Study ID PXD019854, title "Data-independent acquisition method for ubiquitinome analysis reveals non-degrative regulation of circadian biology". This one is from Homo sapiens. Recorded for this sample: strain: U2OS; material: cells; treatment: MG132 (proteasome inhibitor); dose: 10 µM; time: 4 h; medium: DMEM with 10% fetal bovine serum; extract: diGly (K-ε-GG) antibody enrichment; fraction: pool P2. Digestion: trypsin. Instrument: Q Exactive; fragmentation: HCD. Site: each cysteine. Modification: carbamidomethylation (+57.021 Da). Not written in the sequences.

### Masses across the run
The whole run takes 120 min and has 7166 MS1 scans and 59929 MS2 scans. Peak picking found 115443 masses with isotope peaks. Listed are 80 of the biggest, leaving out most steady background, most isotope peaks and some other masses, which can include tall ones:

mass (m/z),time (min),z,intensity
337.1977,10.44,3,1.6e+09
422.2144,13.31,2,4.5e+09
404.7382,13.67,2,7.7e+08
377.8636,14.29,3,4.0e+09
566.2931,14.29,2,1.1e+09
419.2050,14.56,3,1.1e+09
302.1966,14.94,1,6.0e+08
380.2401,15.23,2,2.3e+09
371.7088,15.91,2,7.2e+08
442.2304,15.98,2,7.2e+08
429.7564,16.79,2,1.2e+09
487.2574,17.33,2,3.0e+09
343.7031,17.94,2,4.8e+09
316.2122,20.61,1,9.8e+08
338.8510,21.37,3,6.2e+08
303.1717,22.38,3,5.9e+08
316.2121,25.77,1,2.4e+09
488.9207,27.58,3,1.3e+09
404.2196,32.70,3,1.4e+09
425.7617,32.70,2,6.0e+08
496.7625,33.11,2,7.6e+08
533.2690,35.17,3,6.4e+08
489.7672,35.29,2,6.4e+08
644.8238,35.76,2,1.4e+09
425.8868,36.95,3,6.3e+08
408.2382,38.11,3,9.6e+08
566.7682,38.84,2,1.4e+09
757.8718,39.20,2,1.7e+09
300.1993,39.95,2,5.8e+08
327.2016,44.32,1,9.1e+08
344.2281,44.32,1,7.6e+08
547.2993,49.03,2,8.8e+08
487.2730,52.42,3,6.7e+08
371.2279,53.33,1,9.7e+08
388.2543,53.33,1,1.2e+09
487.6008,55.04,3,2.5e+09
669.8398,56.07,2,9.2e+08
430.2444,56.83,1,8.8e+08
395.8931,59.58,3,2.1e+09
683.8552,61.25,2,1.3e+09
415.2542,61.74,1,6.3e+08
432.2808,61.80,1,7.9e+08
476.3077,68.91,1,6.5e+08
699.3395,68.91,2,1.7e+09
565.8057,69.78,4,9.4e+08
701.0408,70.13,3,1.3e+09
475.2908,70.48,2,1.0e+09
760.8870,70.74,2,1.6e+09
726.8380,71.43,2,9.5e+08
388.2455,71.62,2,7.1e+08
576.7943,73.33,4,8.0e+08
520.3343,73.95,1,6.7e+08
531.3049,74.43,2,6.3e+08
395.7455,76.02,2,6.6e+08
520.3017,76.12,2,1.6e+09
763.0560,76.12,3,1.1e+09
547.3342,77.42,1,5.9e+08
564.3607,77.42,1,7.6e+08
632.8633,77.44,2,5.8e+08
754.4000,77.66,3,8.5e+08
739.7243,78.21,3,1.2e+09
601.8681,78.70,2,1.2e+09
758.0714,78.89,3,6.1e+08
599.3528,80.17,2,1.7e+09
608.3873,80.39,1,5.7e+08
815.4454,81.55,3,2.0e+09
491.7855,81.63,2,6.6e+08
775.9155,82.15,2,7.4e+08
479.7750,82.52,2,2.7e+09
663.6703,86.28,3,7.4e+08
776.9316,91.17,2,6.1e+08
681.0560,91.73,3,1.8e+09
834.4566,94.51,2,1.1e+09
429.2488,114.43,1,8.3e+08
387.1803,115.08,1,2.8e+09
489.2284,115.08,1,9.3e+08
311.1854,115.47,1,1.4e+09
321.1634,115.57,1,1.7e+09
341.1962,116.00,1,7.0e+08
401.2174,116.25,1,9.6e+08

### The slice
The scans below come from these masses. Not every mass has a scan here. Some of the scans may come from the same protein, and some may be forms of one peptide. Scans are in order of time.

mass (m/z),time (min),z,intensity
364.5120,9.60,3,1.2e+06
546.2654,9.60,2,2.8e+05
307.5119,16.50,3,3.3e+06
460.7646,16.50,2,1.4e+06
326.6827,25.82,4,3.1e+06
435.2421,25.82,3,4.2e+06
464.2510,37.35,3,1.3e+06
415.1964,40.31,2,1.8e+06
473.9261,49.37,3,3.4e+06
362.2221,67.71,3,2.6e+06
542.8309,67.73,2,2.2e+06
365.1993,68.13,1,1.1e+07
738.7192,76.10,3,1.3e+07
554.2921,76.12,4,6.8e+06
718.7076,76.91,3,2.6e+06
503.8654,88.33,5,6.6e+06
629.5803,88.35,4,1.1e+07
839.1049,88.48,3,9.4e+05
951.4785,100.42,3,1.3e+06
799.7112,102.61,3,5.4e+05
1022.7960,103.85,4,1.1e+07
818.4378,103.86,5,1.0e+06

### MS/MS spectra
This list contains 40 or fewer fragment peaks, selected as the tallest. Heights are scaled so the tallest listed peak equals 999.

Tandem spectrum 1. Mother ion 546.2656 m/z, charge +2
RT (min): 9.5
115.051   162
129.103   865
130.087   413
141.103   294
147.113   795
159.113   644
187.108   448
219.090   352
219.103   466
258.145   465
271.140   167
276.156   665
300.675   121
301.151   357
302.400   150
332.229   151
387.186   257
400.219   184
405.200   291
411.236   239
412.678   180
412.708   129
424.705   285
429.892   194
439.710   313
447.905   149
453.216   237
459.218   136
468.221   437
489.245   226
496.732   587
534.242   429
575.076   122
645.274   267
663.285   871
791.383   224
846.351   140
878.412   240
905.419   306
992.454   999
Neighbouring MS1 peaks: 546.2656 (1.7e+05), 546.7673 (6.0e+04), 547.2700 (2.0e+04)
Sequence: VSK[GG]EEEEK [near certain, 99%]
Peak identities: 147.113 y1 +K | 276.156 y2 +E | 405.200 y3 +E | 534.242 y4 +E | 663.285 y5 +E | 905.419 y6 +K[GG] | 453.216 y6++ | 992.454 y7 +S | 496.732 y7++ | 187.108 b2 +VS | 129.103 y1-H2O | 130.087 y1-NH3 | 258.145 y2-H2O | 387.186 y3-H2O | 645.274 y5-H2O | 411.236 b3-H2O | 159.113 a2 | 459.218 int SK[GG]E

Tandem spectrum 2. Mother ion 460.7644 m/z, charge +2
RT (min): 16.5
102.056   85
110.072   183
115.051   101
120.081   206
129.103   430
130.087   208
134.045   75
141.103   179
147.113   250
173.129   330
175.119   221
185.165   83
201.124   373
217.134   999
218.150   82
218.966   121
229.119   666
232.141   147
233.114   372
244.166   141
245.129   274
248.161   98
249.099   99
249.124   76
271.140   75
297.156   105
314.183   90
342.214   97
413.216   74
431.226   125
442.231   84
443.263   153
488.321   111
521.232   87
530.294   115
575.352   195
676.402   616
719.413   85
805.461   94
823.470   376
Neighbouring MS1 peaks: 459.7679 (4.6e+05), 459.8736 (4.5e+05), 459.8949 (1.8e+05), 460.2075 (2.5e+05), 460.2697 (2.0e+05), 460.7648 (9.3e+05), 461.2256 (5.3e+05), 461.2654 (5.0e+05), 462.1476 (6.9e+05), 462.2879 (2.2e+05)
Sequence: PFTSK[GG]VK [near certain, 99%]
Peak identities: 147.113 y1 +K | 488.321 y3 +K[GG]V | 575.352 y4 +S | 676.402 y5 +T | 823.470 y6 +F | 245.129 b2 +PF | 129.103 y1-H2O | 130.087 y1-NH3 | 805.461 y6-H2O | 217.134 a2 | 249.124 int FT | 342.214 int K[GG]V | 413.216 int TSK[GG]-H2O | 431.226 int TSK[GG] | 530.294 int TSK[GG]V | 120.081 immonium F

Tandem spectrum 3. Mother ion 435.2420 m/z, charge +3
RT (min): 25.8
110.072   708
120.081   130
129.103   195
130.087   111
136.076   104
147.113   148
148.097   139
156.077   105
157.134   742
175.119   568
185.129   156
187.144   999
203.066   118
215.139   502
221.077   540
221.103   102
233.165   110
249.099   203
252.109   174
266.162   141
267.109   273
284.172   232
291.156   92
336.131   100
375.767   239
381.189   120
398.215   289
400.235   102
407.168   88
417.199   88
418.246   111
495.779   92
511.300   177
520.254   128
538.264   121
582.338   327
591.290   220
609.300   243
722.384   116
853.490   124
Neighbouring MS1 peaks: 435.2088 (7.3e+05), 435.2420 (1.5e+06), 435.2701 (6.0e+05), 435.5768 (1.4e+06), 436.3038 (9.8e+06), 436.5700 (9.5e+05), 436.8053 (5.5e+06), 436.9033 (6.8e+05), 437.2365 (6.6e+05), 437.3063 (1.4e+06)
Sequence: ALEHSALAINHK [near certain, 99%]
Peak identities: 147.113 y1 +K | 284.172 y2 +H | 398.215 y3 +N | 511.300 y4 +I | 582.338 y5 +A | 853.490 y8 +SAL | 495.779 y9++ +H | 185.129 b2 +AL | 538.264 b5 +EHS | 609.300 b6 +A | 722.384 b7 +L | 129.103 y1-H2O | 130.087 y1-NH3 | 266.162 y2-H2O | 381.189 y3-NH3 | 418.246 y8-H2O++ | 520.254 b5-H2O | 591.290 b6-H2O | 157.134 a2 | 249.099 int EH-H2O | 252.109 int NH | 267.109 int EH | 110.072 immonium H

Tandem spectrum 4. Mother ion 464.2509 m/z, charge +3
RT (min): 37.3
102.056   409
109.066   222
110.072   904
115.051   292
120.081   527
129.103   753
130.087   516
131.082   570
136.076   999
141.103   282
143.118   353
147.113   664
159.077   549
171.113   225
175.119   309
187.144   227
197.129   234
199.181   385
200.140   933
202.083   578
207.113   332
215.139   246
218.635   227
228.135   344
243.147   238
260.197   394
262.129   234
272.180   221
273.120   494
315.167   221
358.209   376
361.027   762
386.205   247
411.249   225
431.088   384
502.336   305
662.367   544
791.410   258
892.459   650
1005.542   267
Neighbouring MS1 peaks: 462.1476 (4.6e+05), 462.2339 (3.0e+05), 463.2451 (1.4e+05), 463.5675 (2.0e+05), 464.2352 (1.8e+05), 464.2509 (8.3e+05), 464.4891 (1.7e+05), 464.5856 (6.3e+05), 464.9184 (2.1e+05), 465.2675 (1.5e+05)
Sequence: ASNIITECK[GG]LK [near certain, 99%]
Peak identities: 147.113 y1 +K | 260.197 y2 +L | 502.336 y3 +K[GG] | 662.367 y4 +C | 791.410 y5 +E | 892.459 y6 +T | 1005.542 y7 +I | 159.077 b2 +AS | 273.120 b3 +N | 386.205 b4 +I | 129.103 y1-H2O | 130.087 y1-NH3 | 131.082 a2 | 358.209 a4 | 315.167 int SNI | 102.056 immonium E

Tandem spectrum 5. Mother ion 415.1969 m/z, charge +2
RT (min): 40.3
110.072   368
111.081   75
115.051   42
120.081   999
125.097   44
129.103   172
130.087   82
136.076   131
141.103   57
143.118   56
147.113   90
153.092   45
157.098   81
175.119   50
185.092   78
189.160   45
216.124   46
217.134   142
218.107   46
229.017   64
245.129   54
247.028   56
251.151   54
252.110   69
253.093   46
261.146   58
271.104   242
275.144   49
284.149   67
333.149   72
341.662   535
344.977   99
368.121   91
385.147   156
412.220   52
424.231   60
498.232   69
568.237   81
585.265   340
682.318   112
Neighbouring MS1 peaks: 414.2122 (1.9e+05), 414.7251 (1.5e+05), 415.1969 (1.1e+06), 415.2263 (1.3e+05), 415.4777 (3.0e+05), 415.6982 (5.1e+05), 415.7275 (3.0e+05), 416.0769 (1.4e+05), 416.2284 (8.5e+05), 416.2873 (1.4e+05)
Sequence: FPSINHD [very likely, 90%]
Peak identities: 271.104 y2 +HD | 385.147 y3 +N | 498.232 y4 +I | 585.265 y5 +S | 682.318 y6 +P | 341.662 y6++ | 245.129 b2 +FP | 253.093 y2-H2O | 368.121 y3-NH3 | 568.237 y5-NH3 | 333.149 y6-NH3++ | 217.134 a2 | 157.098 int PS-CO | 185.092 int PS | 252.110 int NH | 412.220 int PSIN | 110.072 immonium H | 120.081 immonium F

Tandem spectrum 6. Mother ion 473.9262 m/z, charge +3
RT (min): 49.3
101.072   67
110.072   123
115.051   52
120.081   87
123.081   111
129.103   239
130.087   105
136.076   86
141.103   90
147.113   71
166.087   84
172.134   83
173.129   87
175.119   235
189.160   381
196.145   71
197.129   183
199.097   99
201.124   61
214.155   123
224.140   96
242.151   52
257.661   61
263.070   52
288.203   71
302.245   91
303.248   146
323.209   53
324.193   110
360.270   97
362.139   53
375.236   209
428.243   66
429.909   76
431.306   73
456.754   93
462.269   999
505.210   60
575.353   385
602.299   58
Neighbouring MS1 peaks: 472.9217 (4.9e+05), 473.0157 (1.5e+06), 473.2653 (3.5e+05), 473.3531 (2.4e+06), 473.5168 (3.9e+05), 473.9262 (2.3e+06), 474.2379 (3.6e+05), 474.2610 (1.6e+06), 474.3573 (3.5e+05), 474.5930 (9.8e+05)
Sequence: QLVM[Oxidation]DK[GG]LSSIR [near certain, 99%]
Peak identities: 175.119 y1 +R | 288.203 y2 +I | 375.236 y3 +S | 462.269 y4 +S | 575.353 y5 +L | 242.151 b2 +QL | 224.140 b2-H2O | 323.209 b3-H2O | 324.193 b3-NH3 | 101.072 a1 | 214.155 a2 | 173.129 int LS-CO | 201.124 int LS | 263.070 int M[Oxidation]D | 362.139 int VM[Oxidation]D | 505.210 int M[Oxidation]DK[GG]

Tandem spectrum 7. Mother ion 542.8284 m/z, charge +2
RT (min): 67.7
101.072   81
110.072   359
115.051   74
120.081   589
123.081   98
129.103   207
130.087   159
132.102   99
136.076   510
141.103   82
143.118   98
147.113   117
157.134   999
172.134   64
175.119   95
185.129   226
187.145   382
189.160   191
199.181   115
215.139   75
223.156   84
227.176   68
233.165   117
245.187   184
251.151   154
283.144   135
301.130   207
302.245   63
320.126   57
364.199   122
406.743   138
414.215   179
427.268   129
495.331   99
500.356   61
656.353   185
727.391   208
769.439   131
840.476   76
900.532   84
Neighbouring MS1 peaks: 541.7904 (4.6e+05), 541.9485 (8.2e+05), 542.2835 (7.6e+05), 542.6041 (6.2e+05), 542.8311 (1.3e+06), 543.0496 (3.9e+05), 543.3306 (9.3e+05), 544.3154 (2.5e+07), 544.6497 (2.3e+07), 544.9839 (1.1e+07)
Sequence: ALK[GG]YHILL [near certain, 99%]
Peak identities: 132.102 y1 +L | 245.187 y2 +L | 495.331 y4 +HI | 900.532 y6 +K[GG]Y | 185.129 b2 +AL | 427.268 b3 +K[GG] | 727.391 b5 +YH | 364.199 b5++ | 840.476 b6 +I | 227.176 y2-H2O | 157.134 a2 | 223.156 int HI-CO | 251.151 int HI | 301.130 int YH | 414.215 int YHI | 656.353 int LK[GG]YH | 110.072 immonium H | 136.076 immonium Y

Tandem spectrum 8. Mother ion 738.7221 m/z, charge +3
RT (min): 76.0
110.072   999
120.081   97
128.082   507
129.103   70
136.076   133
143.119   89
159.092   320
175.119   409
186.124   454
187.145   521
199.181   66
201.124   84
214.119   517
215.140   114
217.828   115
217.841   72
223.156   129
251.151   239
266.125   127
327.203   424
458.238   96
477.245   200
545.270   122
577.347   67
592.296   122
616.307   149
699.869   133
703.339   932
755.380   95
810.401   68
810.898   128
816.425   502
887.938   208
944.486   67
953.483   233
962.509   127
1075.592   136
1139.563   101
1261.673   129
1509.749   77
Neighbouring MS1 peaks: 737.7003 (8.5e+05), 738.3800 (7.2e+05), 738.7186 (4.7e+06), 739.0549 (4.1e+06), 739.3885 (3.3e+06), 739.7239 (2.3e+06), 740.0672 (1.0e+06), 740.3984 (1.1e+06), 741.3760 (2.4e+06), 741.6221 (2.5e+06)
Sequence: NVLLHQAGEIWHISASPADR [near certain, 99%]
Peak identities: 175.119 y1 +R | 458.238 y4 +PAD | 545.270 y5 +S | 616.307 y6 +A | 703.339 y7 +S | 816.425 y8 +I | 953.483 y9 +H | 477.245 y9++ | 1139.563 y10 +W | 1509.749 y14 | 755.380 y14++ | 887.938 y16++ +HQ | 944.486 y17++ +L | 214.119 b2 +NV | 327.203 b3 +L | 577.347 b5 +LH | 962.509 b9 | 1075.592 b10 +I | 1261.673 b11 +W | 699.869 b12++ +H | 810.401 y15-H2O++ | 810.898 y15-NH3++ | 186.124 a2 | 201.124 int IS | 223.156 int LH-CO | 251.151 int LH | 266.125 int HQ | 110.072 immonium H | 159.092 immonium W

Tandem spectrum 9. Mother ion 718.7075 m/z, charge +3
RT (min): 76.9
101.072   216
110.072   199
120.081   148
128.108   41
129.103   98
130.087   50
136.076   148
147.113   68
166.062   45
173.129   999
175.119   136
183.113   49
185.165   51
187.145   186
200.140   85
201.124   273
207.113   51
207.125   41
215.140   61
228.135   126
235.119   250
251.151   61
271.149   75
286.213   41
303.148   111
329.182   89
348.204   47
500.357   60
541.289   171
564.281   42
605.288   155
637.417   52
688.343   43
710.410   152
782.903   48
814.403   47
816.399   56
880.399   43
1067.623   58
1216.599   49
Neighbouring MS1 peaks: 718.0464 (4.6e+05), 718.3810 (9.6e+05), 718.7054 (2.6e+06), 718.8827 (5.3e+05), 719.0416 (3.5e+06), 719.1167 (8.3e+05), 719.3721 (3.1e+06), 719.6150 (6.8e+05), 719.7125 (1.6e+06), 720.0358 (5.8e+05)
Sequence: TVQVVPHITDAIQEW[Oxidation]VM[Oxidation]R [long shot, 35%]; something unlisted [likely, 65%]
Peak identities: 175.119 y1 +R | 880.399 y6 | 814.403 y13++ | 201.124 b2 +TV | 329.182 b3 +Q | 605.288 y4-H2O | 816.399 y6-CH4SO | 1216.599 y10-CH4SO | 688.343 y11-H2O++ | 183.113 b2-H2O | 173.129 a2 | 348.204 int PHI | 564.281 int PHITD | 101.072 immonium Q | 110.072 immonium H

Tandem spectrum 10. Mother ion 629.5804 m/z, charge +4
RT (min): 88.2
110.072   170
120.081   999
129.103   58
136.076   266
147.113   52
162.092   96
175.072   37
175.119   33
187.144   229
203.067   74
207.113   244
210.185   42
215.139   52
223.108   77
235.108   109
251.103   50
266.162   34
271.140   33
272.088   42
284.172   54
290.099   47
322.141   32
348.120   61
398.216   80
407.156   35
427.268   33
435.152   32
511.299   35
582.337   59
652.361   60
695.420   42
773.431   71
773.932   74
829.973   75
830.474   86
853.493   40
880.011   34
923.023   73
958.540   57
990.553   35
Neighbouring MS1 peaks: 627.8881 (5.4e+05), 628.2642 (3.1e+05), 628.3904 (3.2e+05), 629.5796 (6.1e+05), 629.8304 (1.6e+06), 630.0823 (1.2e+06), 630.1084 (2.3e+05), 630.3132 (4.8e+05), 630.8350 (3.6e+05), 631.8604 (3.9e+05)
Relative to scan 3, the neutral mass is about 1211.59 Da heavier. Recurring here: that scan's y1, y2, y3, y4, y5 and y8.
Sequence: FSDSYASVIK[GG]ALEHSALAINHK [near certain, 99%]
Peak identities: 147.113 y1 +K | 284.172 y2 +H | 398.216 y3 +N | 511.299 y4 +I | 582.337 y5 +A | 695.420 y6 +L | 853.493 y8 +SA | 990.553 y9 +H | 652.361 y12++ +ALE | 773.431 y13++ +K[GG] | 829.973 y14++ +I | 923.023 y16++ +SV | 958.540 y17++ +A | 235.108 b2 +FS | 129.103 y1-H2O | 266.162 y2-H2O | 207.113 a2 | 322.141 a3 | 175.072 int SD-CO | 203.067 int SD | 223.108 int SY-CO | 251.103 int SY | 272.088 int SDS-H2O | 290.099 int SDS | 427.268 int IK[GG]A | 110.072 immonium H | 120.081 immonium F | 136.076 immonium Y | 773.932 y13++ 13C | 830.474 y14++ 13C

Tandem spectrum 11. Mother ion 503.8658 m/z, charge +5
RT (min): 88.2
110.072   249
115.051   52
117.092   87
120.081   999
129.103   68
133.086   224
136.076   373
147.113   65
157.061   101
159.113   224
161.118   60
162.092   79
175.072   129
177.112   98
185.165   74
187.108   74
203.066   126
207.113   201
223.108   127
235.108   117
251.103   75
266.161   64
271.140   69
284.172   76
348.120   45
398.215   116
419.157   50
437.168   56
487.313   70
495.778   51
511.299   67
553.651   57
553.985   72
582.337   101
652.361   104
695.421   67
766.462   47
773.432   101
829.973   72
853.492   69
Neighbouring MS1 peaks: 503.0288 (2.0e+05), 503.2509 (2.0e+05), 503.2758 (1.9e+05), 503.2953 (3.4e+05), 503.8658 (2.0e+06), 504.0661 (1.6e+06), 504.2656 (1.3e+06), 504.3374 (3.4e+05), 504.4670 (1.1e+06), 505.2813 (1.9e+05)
The same neutral mass as scan 10, at another charge and at about the same time. Recurring here: scan 10's y3, y4, y5, y6, y8, y12++, y13++ and y14++.
Sequence: FSDSYASVIK[GG]ALEHSALAINHK [near certain, 99%]
Peak identities: 147.113 y1 +K | 284.172 y2 +H | 398.215 y3 +N | 511.299 y4 +I | 582.337 y5 +A | 695.421 y6 +L | 766.462 y7 +A | 853.492 y8 +S | 495.778 y9++ +H | 652.361 y12++ +ALE | 773.432 y13++ +K[GG] | 829.973 y14++ +I | 553.651 y14+++ | 235.108 b2 +FS | 437.168 b4 +DS | 129.103 y1-H2O | 266.161 y2-H2O | 419.157 b4-H2O | 207.113 a2 | 159.113 int SV-CO | 175.072 int SD-CO | 187.108 int SV | 203.066 int SD | 223.108 int SY-CO | 251.103 int SY | 110.072 immonium H | 120.081 immonium F | 136.076 immonium Y | 553.985 y14+++ 13C

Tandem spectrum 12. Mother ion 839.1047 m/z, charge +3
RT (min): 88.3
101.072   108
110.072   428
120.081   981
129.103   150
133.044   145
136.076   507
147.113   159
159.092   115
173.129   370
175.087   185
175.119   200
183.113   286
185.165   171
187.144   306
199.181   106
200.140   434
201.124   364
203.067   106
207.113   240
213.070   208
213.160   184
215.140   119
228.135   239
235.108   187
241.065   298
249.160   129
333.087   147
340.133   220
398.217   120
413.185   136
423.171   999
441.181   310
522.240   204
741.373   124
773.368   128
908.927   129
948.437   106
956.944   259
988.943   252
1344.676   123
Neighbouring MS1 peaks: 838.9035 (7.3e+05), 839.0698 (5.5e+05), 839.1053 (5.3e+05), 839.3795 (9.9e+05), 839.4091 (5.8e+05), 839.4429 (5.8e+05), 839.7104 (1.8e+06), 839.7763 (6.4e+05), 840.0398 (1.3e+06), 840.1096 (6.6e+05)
The same neutral mass as scan 10, in a different charge state and at about the same time. Recurring here: that scan's b2, y1 and y3.
Sequence: FSDSYASVIK[GG]ALEHSALAINHK [toss-up, 55%]; something unlisted [toss-up, 45%]
Peak identities: 147.113 y1 +K | 398.217 y3 +NH | 235.108 b2 +FS | 129.103 y1-H2O | 207.113 a2 | 110.072 immonium H | 120.081 immonium F | 136.076 immonium Y

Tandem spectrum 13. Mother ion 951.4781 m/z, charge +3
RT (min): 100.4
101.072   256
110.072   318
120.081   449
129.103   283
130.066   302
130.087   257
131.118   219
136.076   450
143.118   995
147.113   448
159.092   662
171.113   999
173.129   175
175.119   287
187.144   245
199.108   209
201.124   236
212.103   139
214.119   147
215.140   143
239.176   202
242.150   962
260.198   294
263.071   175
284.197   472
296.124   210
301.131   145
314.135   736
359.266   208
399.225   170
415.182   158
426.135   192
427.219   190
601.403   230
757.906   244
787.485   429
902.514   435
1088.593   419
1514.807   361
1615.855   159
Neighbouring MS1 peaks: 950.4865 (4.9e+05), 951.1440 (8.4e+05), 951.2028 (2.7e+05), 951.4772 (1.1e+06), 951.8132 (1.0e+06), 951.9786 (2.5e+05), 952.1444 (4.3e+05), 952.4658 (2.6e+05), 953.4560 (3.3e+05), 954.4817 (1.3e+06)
Sequence: GILQYDM[Oxidation]WNVTPTDLWDWK[GG]VLK with an M+1 precursor [likely, 80%]; GILQYDMW[Oxidation]NVTPTDLWDWK[GG]VLK with an M+1 precursor [long shot, 15%]
These differ only in where the modification sits.
Peak identities (top candidate): 147.113 y1 +K | 260.198 y2 +L | 359.266 y3 +V | 601.403 y4 +K[GG] | 787.485 y5 +W | 902.514 y6 +D | 1088.593 y7 +W | 1514.807 y11 | 757.906 y11++ | 1615.855 y12 +T | 171.113 b2 +GI | 284.197 b3 +L | 129.103 y1-H2O | 130.087 y1-NH3 | 143.118 a2 | 173.129 int VT-CO | 199.108 int TP | 201.124 int VT | 214.119 int NV | 242.150 int LQ | 263.071 int DM[Oxidation] | 296.124 int PTD-H2O | 301.131 int WN | 314.135 int PTD | 399.225 int VTPT | 415.182 int TPTD | 426.135 int YDM[Oxidation] | 427.219 int PTDL | 101.072 immonium Q | 136.076 immonium Y | 159.092 immonium W

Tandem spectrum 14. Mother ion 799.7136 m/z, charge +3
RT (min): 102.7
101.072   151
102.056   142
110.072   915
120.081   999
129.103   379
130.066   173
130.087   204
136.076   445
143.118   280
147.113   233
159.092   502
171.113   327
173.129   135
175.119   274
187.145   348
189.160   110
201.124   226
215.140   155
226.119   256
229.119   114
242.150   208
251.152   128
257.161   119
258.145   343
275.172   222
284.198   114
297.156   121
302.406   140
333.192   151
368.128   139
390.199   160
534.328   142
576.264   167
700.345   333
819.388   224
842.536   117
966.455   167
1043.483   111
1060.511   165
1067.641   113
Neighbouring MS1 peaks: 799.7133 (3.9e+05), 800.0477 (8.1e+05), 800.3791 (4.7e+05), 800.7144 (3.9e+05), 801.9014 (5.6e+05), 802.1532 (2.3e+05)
Sequence: GILQYDM[Oxidation]WNVTPTDLWDWK [very likely, 85%]; something unlisted [long shot, 15%]
Peak identities: 147.113 y1 +K | 333.192 y2 +W | 1060.511 y8 | 171.113 b2 +GI | 284.198 b3 +L | 129.103 y1-H2O | 130.087 y1-NH3 | 1043.483 y8-NH3 | 143.118 a2 | 101.072 immonium Q | 136.076 immonium Y | 159.092 immonium W

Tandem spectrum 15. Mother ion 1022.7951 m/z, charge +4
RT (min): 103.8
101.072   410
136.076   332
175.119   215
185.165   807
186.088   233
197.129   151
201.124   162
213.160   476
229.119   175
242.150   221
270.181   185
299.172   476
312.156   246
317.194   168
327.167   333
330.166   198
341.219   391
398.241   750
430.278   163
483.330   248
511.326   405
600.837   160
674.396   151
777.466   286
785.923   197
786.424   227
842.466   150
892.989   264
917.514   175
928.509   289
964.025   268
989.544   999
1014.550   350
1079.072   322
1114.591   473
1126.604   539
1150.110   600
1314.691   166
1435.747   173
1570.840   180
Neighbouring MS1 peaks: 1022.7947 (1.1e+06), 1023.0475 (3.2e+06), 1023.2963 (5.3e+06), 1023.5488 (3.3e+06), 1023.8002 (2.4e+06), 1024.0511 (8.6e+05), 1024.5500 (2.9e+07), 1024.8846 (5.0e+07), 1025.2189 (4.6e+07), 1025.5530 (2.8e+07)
Sequence: VIQGLYSGVTTVELDTLAAETAATLTTK[GG]HPDYAILAAR [near certain, 99%]
Peak identities: 175.119 y1 +R | 317.194 y3 +AA | 430.278 y4 +L | 777.466 y7 +YAI | 989.544 y9 +PD | 1126.604 y10 +H | 1570.840 y13 +TTK[GG] | 785.923 y13++ | 842.466 y14++ +L | 892.989 y15++ +T | 928.509 y16++ +A | 964.025 y17++ +A | 1014.550 y18++ +T | 1079.072 y19++ +E | 1114.591 y20++ +A | 1150.110 y21++ +A | 1314.691 y24++ +DTL | 1435.747 y26++ +EL | 213.160 b2 +VI | 341.219 b3 +Q | 398.241 b4 +G | 511.326 b5 +L | 674.396 b6 +Y | 917.514 b9 +SGV | 185.165 a2 | 483.330 a5 | 186.088 int QG | 201.124 int VT | 229.119 int VE | 242.150 int IQ | 299.172 int IQG | 312.156 int TVE-H2O | 330.166 int TVE | 101.072 immonium Q | 136.076 immonium Y | 786.424 y13++ 13C

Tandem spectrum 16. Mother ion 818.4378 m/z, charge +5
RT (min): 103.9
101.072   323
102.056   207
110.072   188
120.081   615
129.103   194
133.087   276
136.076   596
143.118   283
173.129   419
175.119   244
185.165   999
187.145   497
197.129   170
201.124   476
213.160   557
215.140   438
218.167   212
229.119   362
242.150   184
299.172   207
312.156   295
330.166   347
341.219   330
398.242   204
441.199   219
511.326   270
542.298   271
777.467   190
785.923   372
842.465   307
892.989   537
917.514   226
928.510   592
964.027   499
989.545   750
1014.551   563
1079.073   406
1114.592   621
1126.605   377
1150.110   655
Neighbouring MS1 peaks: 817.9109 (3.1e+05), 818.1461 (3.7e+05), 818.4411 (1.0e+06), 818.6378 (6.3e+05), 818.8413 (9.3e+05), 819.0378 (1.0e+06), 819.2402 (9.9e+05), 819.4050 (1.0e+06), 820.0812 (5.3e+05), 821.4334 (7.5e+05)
Same neutral mass as scan 15, in a different charge state and at about the same time. Shared peaks include that scan's y14++, y15++, y16++, y17++, y18++, y19++, y20++ and y21++.
Sequence: VIQGLYSGVTTVELDTLAAETAATLTTK[GG]HPDYAILAAR [very likely, 90%]
Peak identities: 175.119 y1 +R | 777.467 y7 | 989.545 y9 +PD | 1126.605 y10 +H | 785.923 y13++ +TTK[GG] | 842.465 y14++ +L | 892.989 y15++ +T | 928.510 y16++ +A | 964.027 y17++ +A | 1014.551 y18++ +T | 1079.073 y19++ +E | 1114.592 y20++ +A | 1150.110 y21++ +A | 213.160 b2 +VI | 341.219 b3 +Q | 398.242 b4 +G | 511.326 b5 +L | 917.514 b9 | 185.165 a2 | 173.129 int VT-CO | 187.145 int TL-CO | 197.129 int TL-H2O | 201.124 int VT | 215.140 int TL | 229.119 int VE | 242.150 int IQ | 299.172 int IQG | 312.156 int TVE-H2O | 330.166 int TVE | 101.072 immonium Q | 102.056 immonium E | 110.072 immonium H | 136.076 immonium Y

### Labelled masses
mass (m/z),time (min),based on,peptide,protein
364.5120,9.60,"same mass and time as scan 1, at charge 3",VSK[GG]EEEEK,RRM1
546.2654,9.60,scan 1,VSK[GG]EEEEK,RRM1
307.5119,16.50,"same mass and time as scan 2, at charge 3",PFTSK[GG]VK,CDC42BPA
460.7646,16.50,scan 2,PFTSK[GG]VK,CDC42BPA
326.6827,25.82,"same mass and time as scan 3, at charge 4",ALEHSALAINHK,CTPS1 (or a close relative)
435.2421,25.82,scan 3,ALEHSALAINHK,CTPS1 (or a close relative)
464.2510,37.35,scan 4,ASNIITECK[GG]LK,CDC42BPA
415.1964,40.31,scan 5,FPSINHD,CTPS1
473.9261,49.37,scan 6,QLVM[Oxidation]DK[GG]LSSIR,FANCD2
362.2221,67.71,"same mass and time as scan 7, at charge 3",ALK[GG]YHILL,EIPR1
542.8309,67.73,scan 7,ALK[GG]YHILL,EIPR1
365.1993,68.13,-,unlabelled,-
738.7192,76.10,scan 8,NVLLHQAGEIWHISASPADR,EIPR1
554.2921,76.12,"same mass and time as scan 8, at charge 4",NVLLHQAGEIWHISASPADR,EIPR1
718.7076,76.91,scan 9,TVQVVPHITDAIQEW[Oxidation]VM[Oxidation]R (only a guess),"CTPS1, if the peptide is right"
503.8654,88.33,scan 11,FSDSYASVIK[GG]ALEHSALAINHK,CTPS1
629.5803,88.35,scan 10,FSDSYASVIK[GG]ALEHSALAINHK,CTPS1
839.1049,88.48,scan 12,FSDSYASVIK[GG]ALEHSALAINHK (uncertain),"CTPS1, if the peptide is right"
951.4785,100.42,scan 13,GILQYDM[Oxidation]WNVTPTDLWDWK[GG]VLK with an M+1 precursor (site uncertain),RRM1
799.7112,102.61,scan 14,GILQYDM[Oxidation]WNVTPTDLWDWK,RRM1
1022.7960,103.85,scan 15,VIQGLYSGVTTVELDTLAAETAATLTTK[GG]HPDYAILAAR,RRM1
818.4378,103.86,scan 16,VIQGLYSGVTTVELDTLAAETAATLTTK[GG]HPDYAILAAR,RRM1

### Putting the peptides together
- Scans 1, 13, 14, 15 and 16: 4 peptides of Ribonucleoside-diphosphate reductase large subunit (RRM1, P23921). These scans cover residues 43-80, 564-585 and 763-770 of its 792 residues.
- Scans 2 and 4: 2 peptides of Serine/threonine-protein kinase MRCK alpha (CDC42BPA, Q5VT25). These scans cover residues 62-68 and 905-915 of its 1732 residues.
- Scans 3, 5, 10 and 11: 3 peptides of CTP synthase 1 (CTPS1, P17812). These scans cover residues 310-331 and 585-591 of its 591 residues. 1 of the peptides could also come from a close relative. Scans 9 and 12 may belong here too.
- Scans 7 and 8: 2 peptides of EARP and GARP complex-interacting protein 1 (EIPR1, Q53HC9). These scans cover residues 58-77 and 380-387 of its 387 residues.